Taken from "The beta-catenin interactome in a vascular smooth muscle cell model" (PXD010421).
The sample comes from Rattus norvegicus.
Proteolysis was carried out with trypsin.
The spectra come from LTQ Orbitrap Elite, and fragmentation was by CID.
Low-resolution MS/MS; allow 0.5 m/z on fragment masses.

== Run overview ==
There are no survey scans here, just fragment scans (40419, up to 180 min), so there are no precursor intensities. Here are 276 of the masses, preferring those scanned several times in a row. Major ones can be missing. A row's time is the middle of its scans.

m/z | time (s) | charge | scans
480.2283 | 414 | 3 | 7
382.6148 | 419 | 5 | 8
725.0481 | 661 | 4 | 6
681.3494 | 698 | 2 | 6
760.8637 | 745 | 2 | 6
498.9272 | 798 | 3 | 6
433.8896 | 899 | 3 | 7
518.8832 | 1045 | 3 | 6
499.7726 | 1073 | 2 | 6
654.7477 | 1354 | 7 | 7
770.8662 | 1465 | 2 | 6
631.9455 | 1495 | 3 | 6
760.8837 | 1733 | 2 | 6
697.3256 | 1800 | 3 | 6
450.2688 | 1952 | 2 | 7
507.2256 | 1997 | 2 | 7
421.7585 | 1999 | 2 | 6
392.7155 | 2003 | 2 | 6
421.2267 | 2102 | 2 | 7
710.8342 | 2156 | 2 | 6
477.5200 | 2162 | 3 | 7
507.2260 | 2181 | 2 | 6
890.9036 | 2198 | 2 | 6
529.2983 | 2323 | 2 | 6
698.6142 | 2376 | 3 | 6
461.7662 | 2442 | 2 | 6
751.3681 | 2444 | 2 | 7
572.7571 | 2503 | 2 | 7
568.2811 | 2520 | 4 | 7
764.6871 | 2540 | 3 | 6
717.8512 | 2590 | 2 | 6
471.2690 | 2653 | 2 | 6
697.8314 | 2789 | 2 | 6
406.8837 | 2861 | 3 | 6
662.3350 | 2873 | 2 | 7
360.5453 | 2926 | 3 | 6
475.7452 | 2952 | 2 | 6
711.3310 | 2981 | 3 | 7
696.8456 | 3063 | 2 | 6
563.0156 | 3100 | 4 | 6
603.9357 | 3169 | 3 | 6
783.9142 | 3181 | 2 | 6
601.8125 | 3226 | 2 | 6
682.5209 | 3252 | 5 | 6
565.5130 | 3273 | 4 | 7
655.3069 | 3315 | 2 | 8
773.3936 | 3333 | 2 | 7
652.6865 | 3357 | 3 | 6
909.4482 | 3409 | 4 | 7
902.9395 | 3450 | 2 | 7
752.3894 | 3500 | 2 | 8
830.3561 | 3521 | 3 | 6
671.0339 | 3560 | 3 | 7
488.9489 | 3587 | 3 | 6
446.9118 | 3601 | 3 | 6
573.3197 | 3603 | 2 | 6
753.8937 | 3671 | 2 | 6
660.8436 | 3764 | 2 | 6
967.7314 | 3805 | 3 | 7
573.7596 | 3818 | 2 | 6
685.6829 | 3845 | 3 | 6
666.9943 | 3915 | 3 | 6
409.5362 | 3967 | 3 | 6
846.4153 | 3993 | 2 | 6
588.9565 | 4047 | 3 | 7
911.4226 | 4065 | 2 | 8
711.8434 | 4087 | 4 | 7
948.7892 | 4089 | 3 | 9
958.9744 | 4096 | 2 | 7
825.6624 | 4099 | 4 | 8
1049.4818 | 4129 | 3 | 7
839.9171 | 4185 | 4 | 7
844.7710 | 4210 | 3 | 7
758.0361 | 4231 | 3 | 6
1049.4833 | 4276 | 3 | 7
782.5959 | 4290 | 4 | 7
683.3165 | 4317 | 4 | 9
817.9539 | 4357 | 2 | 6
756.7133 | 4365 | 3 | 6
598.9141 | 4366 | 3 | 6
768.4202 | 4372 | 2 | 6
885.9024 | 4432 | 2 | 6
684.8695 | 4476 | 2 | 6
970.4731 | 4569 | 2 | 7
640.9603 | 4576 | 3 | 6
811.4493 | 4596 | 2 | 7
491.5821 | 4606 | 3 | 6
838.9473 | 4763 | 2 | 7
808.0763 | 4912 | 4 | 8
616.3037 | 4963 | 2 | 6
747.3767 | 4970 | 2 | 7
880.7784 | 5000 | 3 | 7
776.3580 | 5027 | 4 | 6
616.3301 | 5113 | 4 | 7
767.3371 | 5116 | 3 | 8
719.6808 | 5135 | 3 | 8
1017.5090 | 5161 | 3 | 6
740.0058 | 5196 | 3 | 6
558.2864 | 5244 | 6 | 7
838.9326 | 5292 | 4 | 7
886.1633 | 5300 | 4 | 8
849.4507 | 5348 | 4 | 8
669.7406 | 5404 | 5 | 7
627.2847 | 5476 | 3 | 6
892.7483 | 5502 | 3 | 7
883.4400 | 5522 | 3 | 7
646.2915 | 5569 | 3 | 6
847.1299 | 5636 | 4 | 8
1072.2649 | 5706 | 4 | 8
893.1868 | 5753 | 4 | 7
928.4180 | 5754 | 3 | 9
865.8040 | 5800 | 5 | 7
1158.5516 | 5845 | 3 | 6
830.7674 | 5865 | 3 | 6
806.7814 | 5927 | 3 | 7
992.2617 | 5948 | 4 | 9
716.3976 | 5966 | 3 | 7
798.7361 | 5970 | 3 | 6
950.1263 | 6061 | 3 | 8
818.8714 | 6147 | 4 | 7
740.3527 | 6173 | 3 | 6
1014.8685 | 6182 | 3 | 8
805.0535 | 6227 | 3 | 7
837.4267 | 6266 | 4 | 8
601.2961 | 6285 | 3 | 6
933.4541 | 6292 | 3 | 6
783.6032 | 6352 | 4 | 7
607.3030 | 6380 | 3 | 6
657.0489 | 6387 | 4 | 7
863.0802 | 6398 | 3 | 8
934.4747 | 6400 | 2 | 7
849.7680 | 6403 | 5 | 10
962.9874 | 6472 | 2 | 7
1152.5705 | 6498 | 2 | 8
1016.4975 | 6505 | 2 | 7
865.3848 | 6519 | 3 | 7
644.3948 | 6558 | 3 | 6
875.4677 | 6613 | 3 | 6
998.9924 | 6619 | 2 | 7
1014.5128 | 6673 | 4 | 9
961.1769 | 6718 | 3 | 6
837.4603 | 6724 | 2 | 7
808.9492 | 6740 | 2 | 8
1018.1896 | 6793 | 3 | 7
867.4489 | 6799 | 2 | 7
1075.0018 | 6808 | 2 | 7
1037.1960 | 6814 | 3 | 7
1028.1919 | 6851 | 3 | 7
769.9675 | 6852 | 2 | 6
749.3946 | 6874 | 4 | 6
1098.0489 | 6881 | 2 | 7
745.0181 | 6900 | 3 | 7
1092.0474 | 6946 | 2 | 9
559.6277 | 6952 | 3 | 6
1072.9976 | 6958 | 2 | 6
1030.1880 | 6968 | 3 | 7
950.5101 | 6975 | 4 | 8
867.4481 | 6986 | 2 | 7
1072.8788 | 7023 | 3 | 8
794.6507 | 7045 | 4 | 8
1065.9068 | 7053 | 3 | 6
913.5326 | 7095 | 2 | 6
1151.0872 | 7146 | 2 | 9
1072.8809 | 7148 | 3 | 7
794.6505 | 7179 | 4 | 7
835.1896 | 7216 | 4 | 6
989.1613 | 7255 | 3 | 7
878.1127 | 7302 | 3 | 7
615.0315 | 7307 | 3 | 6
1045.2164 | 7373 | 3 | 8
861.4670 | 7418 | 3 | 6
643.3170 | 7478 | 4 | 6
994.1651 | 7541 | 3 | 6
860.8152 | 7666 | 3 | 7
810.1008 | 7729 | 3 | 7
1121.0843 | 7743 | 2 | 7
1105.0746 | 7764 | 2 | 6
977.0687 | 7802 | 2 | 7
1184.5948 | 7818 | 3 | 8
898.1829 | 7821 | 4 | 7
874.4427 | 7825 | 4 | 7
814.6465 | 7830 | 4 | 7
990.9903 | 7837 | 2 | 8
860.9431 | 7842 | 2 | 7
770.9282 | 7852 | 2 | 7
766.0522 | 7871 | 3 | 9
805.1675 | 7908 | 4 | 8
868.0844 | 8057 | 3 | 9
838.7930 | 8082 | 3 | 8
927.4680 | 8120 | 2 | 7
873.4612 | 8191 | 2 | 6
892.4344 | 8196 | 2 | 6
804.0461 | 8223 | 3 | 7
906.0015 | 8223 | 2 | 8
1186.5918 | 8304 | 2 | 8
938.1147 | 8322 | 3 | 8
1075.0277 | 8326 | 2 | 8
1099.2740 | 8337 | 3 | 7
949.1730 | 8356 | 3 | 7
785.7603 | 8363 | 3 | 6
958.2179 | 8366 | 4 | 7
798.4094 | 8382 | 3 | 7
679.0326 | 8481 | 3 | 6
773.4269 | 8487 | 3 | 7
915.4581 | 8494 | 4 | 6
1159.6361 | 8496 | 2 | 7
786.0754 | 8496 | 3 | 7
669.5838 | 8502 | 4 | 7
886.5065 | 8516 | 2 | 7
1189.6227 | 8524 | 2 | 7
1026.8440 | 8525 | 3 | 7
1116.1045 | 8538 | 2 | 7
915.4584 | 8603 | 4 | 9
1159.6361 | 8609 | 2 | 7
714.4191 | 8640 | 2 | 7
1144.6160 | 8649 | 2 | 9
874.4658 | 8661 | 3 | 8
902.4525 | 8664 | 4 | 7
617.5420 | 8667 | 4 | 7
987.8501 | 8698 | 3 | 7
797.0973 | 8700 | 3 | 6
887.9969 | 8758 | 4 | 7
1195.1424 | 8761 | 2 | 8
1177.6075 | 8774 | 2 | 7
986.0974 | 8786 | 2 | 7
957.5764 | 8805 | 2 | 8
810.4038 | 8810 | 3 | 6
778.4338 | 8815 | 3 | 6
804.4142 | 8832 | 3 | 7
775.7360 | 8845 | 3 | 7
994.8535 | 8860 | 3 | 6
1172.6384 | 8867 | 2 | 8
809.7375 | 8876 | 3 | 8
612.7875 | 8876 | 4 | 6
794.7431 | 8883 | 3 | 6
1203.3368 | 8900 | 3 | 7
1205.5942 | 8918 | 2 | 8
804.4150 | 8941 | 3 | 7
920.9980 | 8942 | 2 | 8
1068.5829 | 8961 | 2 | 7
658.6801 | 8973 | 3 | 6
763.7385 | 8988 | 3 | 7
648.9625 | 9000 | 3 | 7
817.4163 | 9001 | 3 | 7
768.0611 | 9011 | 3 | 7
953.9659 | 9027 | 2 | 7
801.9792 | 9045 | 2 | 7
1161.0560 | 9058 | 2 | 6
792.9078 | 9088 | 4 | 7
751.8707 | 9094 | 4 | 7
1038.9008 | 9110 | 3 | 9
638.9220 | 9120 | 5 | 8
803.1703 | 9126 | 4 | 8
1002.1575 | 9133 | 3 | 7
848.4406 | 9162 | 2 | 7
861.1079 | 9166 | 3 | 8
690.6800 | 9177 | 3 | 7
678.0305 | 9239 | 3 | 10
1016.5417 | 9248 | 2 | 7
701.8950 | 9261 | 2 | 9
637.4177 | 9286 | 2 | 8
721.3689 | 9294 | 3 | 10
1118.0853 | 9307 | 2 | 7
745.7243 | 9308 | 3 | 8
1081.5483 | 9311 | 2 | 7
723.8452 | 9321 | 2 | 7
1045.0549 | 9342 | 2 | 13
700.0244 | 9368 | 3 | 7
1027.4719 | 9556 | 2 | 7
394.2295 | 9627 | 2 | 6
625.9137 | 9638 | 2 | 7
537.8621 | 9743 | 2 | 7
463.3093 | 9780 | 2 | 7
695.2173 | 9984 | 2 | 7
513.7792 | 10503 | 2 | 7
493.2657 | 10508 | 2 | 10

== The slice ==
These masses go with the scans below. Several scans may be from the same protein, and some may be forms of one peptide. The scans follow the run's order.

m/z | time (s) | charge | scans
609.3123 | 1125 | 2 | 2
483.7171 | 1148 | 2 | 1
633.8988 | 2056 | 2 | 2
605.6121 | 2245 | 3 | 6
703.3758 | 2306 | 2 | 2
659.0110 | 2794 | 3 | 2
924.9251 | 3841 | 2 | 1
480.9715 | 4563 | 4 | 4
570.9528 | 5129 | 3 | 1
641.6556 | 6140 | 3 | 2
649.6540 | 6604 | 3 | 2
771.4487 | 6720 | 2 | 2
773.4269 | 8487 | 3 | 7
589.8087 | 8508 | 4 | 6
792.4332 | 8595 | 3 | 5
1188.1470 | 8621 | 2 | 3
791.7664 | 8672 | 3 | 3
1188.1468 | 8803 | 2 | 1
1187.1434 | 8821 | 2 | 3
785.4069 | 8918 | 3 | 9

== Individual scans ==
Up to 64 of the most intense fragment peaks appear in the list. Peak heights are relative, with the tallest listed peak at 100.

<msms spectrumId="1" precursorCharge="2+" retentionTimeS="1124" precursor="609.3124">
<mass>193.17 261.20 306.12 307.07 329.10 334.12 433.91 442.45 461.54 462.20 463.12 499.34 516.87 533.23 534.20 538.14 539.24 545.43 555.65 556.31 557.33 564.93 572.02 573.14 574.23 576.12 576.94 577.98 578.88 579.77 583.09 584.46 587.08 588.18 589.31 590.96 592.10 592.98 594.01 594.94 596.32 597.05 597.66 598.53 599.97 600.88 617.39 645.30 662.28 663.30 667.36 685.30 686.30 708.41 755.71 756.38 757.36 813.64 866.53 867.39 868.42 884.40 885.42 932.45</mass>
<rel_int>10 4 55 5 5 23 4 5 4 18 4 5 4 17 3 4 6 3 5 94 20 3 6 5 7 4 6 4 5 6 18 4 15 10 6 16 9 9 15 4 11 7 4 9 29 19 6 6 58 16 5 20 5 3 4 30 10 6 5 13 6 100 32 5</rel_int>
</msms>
Proposed peptide: [+57.0215]-YIQAEPPTNK
Match confidence: probable, 85%
Labelled peaks:
193.17 a1
261.20 y2
306.12 a2
334.12 b2
462.20 b3
463.12 b3 isotope
499.34 y9++
533.23 b4
534.20 b4 isotope
539.24 y5-NH3
556.31 y5
557.33 y5 isotope
645.30 b5-NH3
662.28 b5
663.30 b5 isotope
667.36 y6-H2O
685.30 y6
686.30 y6 isotope
756.38 y7
757.36 y7 isotope
867.39 y8-NH3
868.42 y8-NH3 isotope
884.40 y8
885.42 y8 isotope

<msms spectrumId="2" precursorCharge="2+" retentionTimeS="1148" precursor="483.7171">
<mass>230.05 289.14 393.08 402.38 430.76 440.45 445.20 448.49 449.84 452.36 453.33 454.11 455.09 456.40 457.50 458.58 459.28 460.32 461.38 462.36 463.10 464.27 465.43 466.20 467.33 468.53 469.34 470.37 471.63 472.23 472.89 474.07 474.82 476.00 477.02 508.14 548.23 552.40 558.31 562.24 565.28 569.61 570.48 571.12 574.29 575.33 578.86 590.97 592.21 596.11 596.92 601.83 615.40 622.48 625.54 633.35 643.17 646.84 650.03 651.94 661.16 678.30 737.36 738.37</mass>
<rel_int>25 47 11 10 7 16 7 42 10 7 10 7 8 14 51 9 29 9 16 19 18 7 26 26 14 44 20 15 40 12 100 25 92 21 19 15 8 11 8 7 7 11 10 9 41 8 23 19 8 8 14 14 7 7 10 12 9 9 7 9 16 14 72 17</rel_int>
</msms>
Proposed peptide: [+57.0215]-GDYDGIGGR
Match confidence: possible, 50%
Lower-ranked matches: GD[+57.0215]YDGIGGR (unlikely, 25%)
Same sequence; the site is what is uncertain.
Labelled peaks under the best match:
230.05 b2
289.14 y3
393.08 b3
402.38 y4
459.28 y5
460.32 y5 isotope
474.82 p-H2O++
508.14 b4
565.28 b5
574.29 y6
575.33 y6 isotope
678.30 b6
737.36 y7
738.37 y7 isotope

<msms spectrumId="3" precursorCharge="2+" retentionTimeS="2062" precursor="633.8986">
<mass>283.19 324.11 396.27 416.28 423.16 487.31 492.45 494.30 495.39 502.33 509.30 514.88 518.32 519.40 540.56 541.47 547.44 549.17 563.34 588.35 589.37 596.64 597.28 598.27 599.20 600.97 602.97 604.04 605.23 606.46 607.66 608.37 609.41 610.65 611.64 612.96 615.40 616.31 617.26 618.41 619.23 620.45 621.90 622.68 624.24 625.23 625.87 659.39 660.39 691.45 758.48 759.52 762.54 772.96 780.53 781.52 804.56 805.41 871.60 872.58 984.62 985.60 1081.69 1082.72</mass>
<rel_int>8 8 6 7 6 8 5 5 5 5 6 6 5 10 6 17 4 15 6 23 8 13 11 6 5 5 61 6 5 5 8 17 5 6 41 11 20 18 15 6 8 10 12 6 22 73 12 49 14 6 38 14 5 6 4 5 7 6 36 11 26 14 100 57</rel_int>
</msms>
Proposed peptide: [+57.0215]-KPILVATAVAAR
Match confidence: probable, 85%
Lower-ranked matches: K[+57.0215]PILVATAVAAR (unlikely, 5%)
Same sequence; the site is what is uncertain.
Labelled peaks under the best match:
283.19 b2
396.27 b3
416.28 y4
487.31 y5
492.45 b4-NH3
509.30 b4
541.47 y11++
588.35 y6
589.37 y6 isotope
608.37 b5
609.41 b5 isotope
625.23 p-H2O++
659.39 y7
660.39 y7 isotope
758.48 y8
759.52 y8 isotope
762.54 b7-H2O
780.53 b7
871.60 y9
872.58 y9 isotope
984.62 y10
985.60 y10 isotope
1081.69 y11
1082.72 y11 isotope

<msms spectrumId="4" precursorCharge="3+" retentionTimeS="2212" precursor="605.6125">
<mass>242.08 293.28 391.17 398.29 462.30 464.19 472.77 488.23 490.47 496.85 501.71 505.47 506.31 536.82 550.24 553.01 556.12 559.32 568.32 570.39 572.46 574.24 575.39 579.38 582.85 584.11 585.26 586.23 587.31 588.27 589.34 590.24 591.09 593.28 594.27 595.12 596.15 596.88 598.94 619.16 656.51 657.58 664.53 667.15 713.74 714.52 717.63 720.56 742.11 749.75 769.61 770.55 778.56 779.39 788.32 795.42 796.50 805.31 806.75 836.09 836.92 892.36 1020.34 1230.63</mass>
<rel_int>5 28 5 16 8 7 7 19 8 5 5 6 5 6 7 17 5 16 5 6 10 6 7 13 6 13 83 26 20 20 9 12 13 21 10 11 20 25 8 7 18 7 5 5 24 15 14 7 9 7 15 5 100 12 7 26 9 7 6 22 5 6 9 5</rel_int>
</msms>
Proposed peptide: [+57.0215]-SDEDDWSKPLPPSER
Match confidence: possible, 60%
Lower-ranked matches: SD[+57.0215]EDDWSKPLPPSER (unlikely, 10%)
Same sequence; the site is what is uncertain.
Labelled peaks under the best match:
242.08 b2-H2O
293.28 y5++
391.17 y3
398.29 y7++
462.30 y8++
488.23 y4
496.85 y9-H2O++
501.71 b8-H2O++
550.24 b9-H2O++
559.32 b9++
568.32 y5-NH3
585.26 y5
586.23 y5 isotope
598.94 y10++
619.16 b5
656.51 y11++
664.53 b11++
713.74 y12++
778.56 y13++
795.42 y7
796.50 y7 isotope
805.31 b6
836.09 y14++
892.36 b7
1020.34 b8
1230.63 b10

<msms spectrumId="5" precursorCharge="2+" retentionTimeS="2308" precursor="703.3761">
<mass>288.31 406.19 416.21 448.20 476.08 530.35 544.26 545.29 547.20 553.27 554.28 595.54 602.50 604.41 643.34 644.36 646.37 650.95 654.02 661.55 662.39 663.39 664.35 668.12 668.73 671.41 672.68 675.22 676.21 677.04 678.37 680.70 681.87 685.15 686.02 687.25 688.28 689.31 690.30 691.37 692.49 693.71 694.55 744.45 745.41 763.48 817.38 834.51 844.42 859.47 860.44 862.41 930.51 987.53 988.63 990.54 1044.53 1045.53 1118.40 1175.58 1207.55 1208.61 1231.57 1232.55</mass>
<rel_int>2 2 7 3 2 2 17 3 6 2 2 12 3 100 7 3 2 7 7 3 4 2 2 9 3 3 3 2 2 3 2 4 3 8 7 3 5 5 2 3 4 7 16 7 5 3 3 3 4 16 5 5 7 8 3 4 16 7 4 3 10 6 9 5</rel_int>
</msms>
Proposed peptide: VVYGGADTVQQIR
Match confidence: confident, 99%
Labelled peaks:
288.31 y2
416.21 y3
448.20 a5
544.26 y4
545.29 y4 isotope
547.20 b6
595.54 y11-H2O++
604.41 y11++
643.34 y5
662.39 b7
694.55 p-H2O++
744.45 y6
763.48 b8
844.42 b9-H2O
859.47 y7
860.44 y7 isotope
862.41 b9
930.51 y8
987.53 y9
988.63 y9 isotope
990.54 b10
1044.53 y10
1045.53 y10 isotope
1207.55 y11
1208.61 y11 isotope
1231.57 b12
1232.55 b12 isotope

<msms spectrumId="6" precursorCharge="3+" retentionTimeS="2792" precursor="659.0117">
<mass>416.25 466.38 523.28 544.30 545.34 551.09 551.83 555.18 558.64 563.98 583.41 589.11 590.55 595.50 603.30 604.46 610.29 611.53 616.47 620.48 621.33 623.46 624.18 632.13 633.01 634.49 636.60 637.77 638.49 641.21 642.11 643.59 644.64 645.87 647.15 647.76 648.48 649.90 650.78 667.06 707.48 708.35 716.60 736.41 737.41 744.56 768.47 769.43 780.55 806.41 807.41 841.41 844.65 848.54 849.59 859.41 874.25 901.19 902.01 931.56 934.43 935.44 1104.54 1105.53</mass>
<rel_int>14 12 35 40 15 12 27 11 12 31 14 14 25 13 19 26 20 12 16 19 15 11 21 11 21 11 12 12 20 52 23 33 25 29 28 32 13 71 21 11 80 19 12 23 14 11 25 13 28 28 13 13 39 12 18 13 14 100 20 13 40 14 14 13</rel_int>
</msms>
Compared with scan 5, this peptide measures about 569.28 Da heavier. The peaks in common include that scan's y3, y4, y5, y6, y7 and y11++.
Proposed peptide: [+57.0215]-VRPC[+57.0215]VVYGGADTVQQIR
Match confidence: possible, 60%
Labelled peaks:
416.25 y3
544.30 y4
545.34 y4 isotope
604.46 y11++
616.47 b11++
643.59 y5
667.06 b12++
707.48 b13-H2O++
716.60 b13++
744.56 y6
768.47 b6
769.43 b6 isotope
780.55 b14++
844.65 b15++
859.41 y7
901.19 b16++
931.56 b7

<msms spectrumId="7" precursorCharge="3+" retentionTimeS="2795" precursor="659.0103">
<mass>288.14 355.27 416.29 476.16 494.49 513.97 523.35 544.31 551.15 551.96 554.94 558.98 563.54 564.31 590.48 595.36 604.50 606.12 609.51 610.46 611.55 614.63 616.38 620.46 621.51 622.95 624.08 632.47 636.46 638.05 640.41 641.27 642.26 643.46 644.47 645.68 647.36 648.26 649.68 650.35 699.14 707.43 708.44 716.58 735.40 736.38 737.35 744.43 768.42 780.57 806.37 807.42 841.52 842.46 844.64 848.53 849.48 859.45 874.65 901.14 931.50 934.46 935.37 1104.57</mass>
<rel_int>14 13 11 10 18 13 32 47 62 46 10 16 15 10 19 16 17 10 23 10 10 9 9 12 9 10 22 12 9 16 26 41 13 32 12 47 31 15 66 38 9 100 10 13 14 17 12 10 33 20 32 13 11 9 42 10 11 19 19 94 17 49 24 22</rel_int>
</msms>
Relative to scan 5, this peptide measures about 569.27 Da heavier. The peaks in common include scan 5's y2, y3, y4, y5, y6, y7 and y11++.
Proposed peptide: [+57.0215]-VRPC[+57.0215]VVYGGADTVQQIR
Match confidence: likely, 65%
Labelled peaks:
288.14 y2
416.29 y3
494.49 y9++
544.31 y4
558.98 b10++
604.50 y11++
616.38 b11++
643.46 y5
644.47 y5 isotope
707.43 b13-H2O++
716.58 b13++
744.43 y6
768.42 b6
780.57 b14++
841.52 y7-H2O
844.64 b15++
859.45 y7
901.14 b16++
931.50 b7

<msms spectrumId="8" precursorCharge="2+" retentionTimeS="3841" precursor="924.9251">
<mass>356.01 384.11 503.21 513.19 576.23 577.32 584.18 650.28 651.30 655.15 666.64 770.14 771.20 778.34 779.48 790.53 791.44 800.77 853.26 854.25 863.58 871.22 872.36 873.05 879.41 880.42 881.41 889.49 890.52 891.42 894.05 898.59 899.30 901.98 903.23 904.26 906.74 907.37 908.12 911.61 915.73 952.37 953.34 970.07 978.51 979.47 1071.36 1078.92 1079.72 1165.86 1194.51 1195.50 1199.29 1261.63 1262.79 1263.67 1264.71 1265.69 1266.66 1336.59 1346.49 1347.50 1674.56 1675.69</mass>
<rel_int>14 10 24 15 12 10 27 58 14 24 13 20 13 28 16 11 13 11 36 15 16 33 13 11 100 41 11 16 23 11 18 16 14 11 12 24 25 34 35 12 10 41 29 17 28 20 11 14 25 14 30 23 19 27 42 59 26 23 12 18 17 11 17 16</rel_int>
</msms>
Proposed peptide: [+57.0215]-YYEAADTVTQFDNVR
Match confidence: likely, 75%
Labelled peaks:
384.11 b2
503.21 y4
513.19 b3
584.18 b4
650.28 y5
651.30 y5 isotope
655.15 b5
770.14 b6
771.20 b6 isotope
778.34 y6
779.48 y6 isotope
853.26 b7-H2O
854.25 b7-H2O isotope
871.22 b7
872.36 b7 isotope
879.41 y7
880.42 y7 isotope
915.73 p-H2O++
952.37 b8-H2O
953.34 b8-H2O isotope
978.51 y8
979.47 y8 isotope
1071.36 b9
1194.51 y10
1195.50 y10 isotope
1336.59 y12
1346.49 b11
1347.50 b11 isotope
1674.56 b14
1675.69 b14 isotope

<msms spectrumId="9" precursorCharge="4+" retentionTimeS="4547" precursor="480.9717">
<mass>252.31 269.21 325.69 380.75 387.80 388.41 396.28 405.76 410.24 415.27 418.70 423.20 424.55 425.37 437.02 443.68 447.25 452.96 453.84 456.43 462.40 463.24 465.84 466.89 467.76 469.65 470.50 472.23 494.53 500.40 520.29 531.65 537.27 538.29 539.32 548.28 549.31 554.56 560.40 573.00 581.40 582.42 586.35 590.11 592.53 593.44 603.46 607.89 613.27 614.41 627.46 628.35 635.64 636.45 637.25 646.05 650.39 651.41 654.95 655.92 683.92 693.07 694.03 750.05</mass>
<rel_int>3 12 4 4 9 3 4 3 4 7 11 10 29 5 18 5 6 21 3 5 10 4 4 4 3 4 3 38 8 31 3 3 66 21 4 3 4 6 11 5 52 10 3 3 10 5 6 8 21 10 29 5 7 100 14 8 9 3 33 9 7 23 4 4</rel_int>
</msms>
Proposed peptide: unknown

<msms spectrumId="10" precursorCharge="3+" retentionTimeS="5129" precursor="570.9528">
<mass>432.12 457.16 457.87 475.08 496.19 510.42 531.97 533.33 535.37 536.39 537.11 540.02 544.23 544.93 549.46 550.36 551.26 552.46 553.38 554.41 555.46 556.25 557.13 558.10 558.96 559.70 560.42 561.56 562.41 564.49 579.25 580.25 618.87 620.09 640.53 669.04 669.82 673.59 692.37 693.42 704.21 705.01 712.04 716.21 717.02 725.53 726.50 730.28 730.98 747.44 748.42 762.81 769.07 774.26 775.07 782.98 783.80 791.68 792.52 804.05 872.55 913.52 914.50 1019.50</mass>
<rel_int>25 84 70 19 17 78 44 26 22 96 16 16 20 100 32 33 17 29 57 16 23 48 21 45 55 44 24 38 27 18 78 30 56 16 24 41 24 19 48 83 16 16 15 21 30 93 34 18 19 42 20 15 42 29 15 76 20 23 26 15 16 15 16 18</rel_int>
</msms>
Proposed peptide: KGADSLE[+57.0215]NFLFQER
Match confidence: unlikely, 35%
Lower-ranked matches: [+57.0215]-KGADSLENFLFQER (unlikely, 30%); KGAD[+57.0215]SLENFLFQER (unlikely, 5%)
Same sequence; the site is what is uncertain.
Labelled peaks under the best match:
432.12 y3
510.42 b9++
579.25 y4
580.25 y4 isotope
640.53 b11++
692.37 y5
769.07 b13++
872.55 b8
1019.50 b9

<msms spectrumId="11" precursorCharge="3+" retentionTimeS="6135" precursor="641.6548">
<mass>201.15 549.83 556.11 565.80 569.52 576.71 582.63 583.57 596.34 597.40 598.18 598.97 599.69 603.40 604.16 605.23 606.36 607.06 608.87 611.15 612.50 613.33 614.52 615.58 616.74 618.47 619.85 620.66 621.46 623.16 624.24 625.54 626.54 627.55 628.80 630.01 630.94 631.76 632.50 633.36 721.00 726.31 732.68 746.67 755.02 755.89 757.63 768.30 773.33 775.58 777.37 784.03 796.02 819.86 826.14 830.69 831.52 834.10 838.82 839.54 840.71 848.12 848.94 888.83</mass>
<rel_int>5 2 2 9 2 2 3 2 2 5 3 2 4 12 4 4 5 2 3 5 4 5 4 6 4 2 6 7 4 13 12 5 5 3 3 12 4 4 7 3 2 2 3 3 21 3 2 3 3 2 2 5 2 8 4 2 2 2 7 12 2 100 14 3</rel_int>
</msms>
Proposed peptide: no confident match

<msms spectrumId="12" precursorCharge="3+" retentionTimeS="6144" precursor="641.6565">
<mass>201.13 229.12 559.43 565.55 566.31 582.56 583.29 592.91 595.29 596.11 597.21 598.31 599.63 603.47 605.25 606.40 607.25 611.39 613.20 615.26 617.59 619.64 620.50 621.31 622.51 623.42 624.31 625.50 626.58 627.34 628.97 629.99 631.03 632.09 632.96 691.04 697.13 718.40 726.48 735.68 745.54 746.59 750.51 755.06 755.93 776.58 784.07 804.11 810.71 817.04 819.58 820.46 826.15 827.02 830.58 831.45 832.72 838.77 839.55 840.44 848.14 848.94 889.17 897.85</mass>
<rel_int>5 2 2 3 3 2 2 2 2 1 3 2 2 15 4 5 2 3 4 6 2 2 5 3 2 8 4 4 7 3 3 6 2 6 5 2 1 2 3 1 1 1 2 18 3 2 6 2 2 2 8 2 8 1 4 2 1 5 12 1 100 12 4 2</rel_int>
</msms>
Proposed peptide: unknown

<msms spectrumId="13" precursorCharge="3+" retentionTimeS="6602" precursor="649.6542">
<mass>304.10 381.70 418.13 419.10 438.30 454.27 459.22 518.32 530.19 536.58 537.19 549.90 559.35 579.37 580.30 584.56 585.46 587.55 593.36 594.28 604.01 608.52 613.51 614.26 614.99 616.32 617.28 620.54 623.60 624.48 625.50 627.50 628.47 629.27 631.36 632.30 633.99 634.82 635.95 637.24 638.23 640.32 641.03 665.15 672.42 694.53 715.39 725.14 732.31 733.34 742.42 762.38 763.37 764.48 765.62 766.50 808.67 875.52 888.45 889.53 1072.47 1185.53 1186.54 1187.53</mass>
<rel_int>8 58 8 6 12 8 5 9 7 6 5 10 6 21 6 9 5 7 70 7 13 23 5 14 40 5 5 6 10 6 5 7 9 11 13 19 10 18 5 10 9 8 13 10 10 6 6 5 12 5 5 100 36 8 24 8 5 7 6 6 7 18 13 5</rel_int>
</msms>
Proposed peptide: unknown

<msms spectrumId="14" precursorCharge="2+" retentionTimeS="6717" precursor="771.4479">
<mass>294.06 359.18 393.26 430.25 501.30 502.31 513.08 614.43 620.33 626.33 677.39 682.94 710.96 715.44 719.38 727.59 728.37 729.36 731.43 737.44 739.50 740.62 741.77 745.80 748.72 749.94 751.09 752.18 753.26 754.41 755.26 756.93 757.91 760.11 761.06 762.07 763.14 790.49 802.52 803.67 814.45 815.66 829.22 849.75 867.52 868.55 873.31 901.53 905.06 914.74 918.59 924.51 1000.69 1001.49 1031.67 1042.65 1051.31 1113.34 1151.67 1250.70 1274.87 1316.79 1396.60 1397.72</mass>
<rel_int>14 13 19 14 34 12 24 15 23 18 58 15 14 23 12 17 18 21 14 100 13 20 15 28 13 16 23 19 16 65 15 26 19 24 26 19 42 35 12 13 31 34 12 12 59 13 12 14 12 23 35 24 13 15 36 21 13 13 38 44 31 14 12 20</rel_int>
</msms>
Proposed peptide: LIADESVSLLAAALR
Match confidence: probable, 90%
Labelled peaks:
359.18 y3
430.25 y4
501.30 y5
502.31 y5 isotope
614.43 y6
727.59 y7
728.37 b7
814.45 y8
1000.69 y10

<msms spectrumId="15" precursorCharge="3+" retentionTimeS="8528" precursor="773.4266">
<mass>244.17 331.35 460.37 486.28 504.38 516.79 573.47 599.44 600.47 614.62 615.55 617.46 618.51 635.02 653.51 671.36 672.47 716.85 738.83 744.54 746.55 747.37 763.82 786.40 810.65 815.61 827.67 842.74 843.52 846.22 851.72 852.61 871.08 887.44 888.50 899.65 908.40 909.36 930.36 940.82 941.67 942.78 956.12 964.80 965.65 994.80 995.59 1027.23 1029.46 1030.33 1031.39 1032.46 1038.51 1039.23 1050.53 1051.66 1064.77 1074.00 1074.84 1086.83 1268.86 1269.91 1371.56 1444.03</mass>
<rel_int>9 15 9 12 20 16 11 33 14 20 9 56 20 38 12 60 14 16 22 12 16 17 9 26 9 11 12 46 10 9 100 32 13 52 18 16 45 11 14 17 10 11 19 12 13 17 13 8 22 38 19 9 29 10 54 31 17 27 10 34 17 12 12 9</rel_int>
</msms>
Proposed peptide: TAAFLLPILSQIYTDGPGEALK
Match confidence: confident, 99%
Labelled peaks:
244.17 b3
331.35 y3
460.37 y4
486.28 b5-H2O
504.38 b5
573.47 y11-H2O++
599.44 b6-H2O
600.47 b6-H2O isotope
617.46 b6
618.51 b6 isotope
635.02 b12++
671.36 y7
672.47 y7 isotope
746.55 y14++
786.40 y8
815.61 b15-H2O++
851.72 y16++
887.44 y9
888.50 y9 isotope
908.40 y17++
930.36 b18++
964.80 y18++
994.80 b19++
1030.33 b20++
1038.51 y19++
1050.53 y10
1051.66 y10 isotope
1064.77 y20-H2O++
1074.00 y20++
1086.83 b21++
1268.86 b12
1269.91 b12 isotope

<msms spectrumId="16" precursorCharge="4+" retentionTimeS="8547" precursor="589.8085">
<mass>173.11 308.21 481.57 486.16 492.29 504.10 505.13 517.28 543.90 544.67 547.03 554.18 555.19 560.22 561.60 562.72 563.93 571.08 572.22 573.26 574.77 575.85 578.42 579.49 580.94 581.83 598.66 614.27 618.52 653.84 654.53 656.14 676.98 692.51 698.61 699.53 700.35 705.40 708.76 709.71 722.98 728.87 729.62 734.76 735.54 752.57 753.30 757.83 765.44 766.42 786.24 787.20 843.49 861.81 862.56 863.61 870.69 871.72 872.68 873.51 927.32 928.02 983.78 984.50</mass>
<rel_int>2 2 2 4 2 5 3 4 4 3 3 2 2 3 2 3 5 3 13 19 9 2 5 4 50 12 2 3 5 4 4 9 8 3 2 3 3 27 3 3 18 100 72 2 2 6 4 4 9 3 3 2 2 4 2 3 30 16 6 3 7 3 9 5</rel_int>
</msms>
Proposed peptide: TAAFLLPILSQIYTDGPGEALK with a calcium ion in place of two protons (+37.947 Da) (unlocalised)
Match confidence: possible, 40%
Labelled peaks:
173.11 b2
517.28 y5
614.27 y6
765.44 y14++
870.69 y16++
983.78 y18++

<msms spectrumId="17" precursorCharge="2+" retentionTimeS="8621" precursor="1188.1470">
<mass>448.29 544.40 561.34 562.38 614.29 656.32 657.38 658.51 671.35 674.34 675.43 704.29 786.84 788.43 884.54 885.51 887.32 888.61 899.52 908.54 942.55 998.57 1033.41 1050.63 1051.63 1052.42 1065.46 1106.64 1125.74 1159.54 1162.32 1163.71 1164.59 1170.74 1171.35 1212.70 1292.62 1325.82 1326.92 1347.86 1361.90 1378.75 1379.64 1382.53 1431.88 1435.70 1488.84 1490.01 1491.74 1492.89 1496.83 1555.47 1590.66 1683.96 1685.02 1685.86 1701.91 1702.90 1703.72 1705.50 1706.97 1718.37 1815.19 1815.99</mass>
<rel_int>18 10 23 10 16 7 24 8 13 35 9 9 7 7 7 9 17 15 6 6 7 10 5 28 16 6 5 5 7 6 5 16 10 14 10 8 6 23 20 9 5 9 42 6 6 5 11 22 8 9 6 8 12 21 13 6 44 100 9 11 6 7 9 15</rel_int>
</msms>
Relative to scan 15, this peptide measures about 57.02 Da heavier. Shared peaks include that scan's y7, y9 and y10. Shifted by that mass: scan 15's b5 to 561.34, b6 to 674.34, b12 to 1325.82.
Proposed peptide: [+57.0215]-TAAFLLPILSQIYTDGPGEALK
Match confidence: likely, 75%
Labelled peaks:
448.29 b4
561.34 b5
562.38 b5 isotope
614.29 y6
656.32 b6-H2O
671.35 y7
674.34 b6
675.43 b6 isotope
884.54 b8
887.32 y9
1033.41 y10-NH3
1050.63 y10
1051.63 y10 isotope
1163.71 y11
1164.59 y11 isotope
1212.70 b11
1325.82 b12
1326.92 b12 isotope
1378.75 y13
1488.84 b13
1491.74 y14
1492.89 y14 isotope
1683.96 y16-H2O
1685.02 y16-H2O isotope
1701.91 y16
1815.19 y17

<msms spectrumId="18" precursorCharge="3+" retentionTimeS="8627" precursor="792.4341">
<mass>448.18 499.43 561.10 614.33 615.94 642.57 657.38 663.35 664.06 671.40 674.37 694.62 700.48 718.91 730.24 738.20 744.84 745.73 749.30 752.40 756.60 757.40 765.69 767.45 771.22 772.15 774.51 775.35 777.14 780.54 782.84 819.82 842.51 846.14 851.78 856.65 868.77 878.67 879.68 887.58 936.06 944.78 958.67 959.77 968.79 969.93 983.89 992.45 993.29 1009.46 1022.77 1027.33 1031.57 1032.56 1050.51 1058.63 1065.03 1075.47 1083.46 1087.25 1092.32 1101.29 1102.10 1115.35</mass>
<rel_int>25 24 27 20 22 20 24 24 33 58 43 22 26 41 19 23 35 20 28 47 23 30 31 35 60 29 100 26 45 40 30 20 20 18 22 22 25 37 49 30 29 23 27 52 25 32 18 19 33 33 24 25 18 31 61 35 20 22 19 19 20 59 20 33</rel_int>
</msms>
Proposed peptide: unidentified

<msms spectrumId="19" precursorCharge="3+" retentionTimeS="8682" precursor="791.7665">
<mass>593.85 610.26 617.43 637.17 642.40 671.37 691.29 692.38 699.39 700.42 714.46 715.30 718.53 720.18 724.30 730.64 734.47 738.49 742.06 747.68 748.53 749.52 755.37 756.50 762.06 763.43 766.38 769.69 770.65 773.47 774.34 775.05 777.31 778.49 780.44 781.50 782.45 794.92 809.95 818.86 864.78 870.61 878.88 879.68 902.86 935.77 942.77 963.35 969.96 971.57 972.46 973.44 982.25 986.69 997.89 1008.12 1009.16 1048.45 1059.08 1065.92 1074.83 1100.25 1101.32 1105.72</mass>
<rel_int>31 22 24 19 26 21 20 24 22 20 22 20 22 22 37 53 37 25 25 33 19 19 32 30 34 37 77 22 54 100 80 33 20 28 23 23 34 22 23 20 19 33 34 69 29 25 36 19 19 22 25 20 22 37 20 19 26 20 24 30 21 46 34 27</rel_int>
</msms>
Proposed peptide: TAAFLLPILSQIYADGPGE[+57.0215]ALR
Match confidence: unlikely, 20%
Lower-ranked matches: TAAFLLPILSQIYAD[+57.0215]GPGEALR (unlikely, 20%); [+57.0215]-TAAFLLPILSQIYADGPGEALR (unlikely, 5%)
Same sequence; the site is what is uncertain.
Labelled peaks under the best match:
617.43 b6
699.39 y6
714.46 b7
878.88 y16++
935.77 y17++
1008.12 b19++
1065.92 y19++
1100.25 b21++
1105.72 y10

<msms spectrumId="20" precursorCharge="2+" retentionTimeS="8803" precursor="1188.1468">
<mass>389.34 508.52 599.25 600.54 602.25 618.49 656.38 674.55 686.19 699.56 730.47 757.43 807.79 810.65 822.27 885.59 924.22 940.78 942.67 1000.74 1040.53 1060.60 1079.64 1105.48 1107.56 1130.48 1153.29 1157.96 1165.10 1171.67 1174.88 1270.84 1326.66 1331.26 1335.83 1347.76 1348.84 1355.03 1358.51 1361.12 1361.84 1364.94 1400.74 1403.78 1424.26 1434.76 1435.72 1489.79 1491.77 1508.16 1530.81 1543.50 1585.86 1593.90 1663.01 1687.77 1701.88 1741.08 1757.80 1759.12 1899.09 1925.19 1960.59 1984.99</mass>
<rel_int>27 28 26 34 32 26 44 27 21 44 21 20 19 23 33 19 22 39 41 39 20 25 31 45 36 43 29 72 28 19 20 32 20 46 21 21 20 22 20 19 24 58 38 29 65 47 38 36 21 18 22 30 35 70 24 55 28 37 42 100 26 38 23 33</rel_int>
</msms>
Proposed peptide: TAAFLLPILSQIYTDGPGE[+57.0215]ALK
Match confidence: unlikely, 20%
Lower-ranked matches: TAAFLLPILSQIYTD[+57.0215]GPGEALK (unlikely, 15%)
Same sequence; the site is what is uncertain.
Labelled peaks under the best match:
599.25 b6-H2O
940.78 b9
1107.56 y10
1403.78 a13
1435.72 y13
1530.81 y14-H2O
1759.12 y16
1984.99 y18

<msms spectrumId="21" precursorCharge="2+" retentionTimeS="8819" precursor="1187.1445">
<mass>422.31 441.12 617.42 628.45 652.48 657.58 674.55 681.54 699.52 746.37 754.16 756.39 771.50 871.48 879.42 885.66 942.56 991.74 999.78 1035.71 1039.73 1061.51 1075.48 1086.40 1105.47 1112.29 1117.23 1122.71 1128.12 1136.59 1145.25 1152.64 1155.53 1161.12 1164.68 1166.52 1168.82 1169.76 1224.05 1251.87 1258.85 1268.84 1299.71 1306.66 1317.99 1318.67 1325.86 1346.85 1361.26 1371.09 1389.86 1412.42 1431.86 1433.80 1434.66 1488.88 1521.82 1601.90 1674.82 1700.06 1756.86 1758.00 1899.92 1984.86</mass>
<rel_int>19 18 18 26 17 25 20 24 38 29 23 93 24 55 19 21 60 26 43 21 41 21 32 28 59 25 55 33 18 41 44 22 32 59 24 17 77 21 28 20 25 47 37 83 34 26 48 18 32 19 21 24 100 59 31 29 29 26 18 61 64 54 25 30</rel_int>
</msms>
Proposed peptide: TAAFLLPILSQIYADGPGE[+57.0215]ALR
Match confidence: likely, 65%
Labelled peaks:
617.42 b6
681.54 y6-H2O
699.52 y6
756.39 y7
871.48 y8
879.42 y16++
942.56 y9
1105.47 y10
1136.59 y21++
1155.53 b11
1251.87 b12-NH3
1268.84 b12
1346.85 y12
1431.86 b13
1433.80 y13
1434.66 y13 isotope
1674.82 b16
1756.86 y16
1758.00 y16 isotope

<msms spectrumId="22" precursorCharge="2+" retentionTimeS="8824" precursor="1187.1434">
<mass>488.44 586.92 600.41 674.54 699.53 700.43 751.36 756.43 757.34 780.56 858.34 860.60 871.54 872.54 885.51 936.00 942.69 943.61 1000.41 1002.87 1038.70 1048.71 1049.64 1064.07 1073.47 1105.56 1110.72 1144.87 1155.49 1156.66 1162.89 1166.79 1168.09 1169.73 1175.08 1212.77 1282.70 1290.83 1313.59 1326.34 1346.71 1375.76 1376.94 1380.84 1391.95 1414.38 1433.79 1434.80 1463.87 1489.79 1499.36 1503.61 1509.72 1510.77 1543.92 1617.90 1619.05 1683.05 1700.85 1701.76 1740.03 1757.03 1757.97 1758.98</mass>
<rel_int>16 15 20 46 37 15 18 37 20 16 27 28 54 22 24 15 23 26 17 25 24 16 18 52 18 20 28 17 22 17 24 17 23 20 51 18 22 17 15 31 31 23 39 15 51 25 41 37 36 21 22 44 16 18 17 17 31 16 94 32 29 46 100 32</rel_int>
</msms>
Proposed peptide: no peptide assigned

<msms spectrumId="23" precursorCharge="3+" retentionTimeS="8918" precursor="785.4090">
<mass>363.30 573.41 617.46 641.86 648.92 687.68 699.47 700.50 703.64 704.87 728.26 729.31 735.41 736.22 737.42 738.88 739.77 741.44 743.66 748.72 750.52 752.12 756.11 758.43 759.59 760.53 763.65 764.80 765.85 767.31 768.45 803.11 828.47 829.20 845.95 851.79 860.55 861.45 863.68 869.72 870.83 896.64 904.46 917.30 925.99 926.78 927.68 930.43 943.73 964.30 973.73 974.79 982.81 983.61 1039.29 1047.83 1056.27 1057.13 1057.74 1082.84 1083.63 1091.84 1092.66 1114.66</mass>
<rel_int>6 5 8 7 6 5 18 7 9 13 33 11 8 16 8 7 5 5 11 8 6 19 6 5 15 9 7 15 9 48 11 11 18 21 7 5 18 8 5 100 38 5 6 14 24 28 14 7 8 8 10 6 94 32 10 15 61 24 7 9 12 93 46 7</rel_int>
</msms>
Proposed peptide: none found

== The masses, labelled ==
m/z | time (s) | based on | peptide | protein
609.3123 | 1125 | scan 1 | [+57.0215]-YIQAEPPTNK | Smarcc2
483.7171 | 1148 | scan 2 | [+57.0215]-GDYDGIGGR (only a guess) | Ddx3x, if the peptide is right
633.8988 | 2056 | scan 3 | [+57.0215]-KPILVATAVAAR (site uncertain) | a variant or close relative of Ddx3x
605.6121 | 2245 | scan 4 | [+57.0215]-SDEDDWSKPLPPSER (uncertain) | Ddx3x, if the peptide is right
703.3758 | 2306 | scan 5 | VVYGGADTVQQIR | a variant or close relative of Ddx3x
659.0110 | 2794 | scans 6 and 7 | [+57.0215]-VRPC[+57.0215]VVYGGADTVQQIR (uncertain) | a variant or close relative of Ddx3x, if the peptide is right
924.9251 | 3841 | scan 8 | [+57.0215]-YYEAADTVTQFDNVR (uncertain) | Smarcc2, if the peptide is right
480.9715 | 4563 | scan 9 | not assigned | -
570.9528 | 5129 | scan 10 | KGADSLE[+57.0215]NFLFQER (only a guess) | a variant or close relative of Ddx3x, if the peptide is right
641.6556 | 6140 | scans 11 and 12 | not assigned | -
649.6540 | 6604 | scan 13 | not assigned | -
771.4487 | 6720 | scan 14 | LIADESVSLLAAALR | Mthfd1l
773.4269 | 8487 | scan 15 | TAAFLLPILSQIYTDGPGEALK | a variant or close relative of Ddx3x
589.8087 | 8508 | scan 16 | TAAFLLPILSQIYTDGPGEALK + a calcium ion in place of two protons (+37.947 Da) (site open) (only a guess) | a variant or close relative of Ddx3x, if the peptide is right
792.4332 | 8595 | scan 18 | not assigned | -
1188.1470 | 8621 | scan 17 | [+57.0215]-TAAFLLPILSQIYTDGPGEALK (uncertain) | a variant or close relative of Ddx3x, if the peptide is right
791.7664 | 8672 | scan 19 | TAAFLLPILSQIYADGPGE[+57.0215]ALR (only a guess) | Ddx3x, if the peptide is right
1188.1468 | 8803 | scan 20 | TAAFLLPILSQIYTDGPGE[+57.0215]ALK (only a guess) | a variant or close relative of Ddx3x, if the peptide is right
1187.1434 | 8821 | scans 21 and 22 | TAAFLLPILSQIYADGPGE[+57.0215]ALR (uncertain) | Ddx3x, if the peptide is right
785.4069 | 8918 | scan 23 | not assigned | -

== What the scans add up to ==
- Scans 3, 5 and 15: 3 peptides of RNA helicase (Ddx3x, D4ADE8) or of its close relatives. Scans 2, 4, 6, 7, 10, 16, 17, 19, 20 and 21 may belong here too.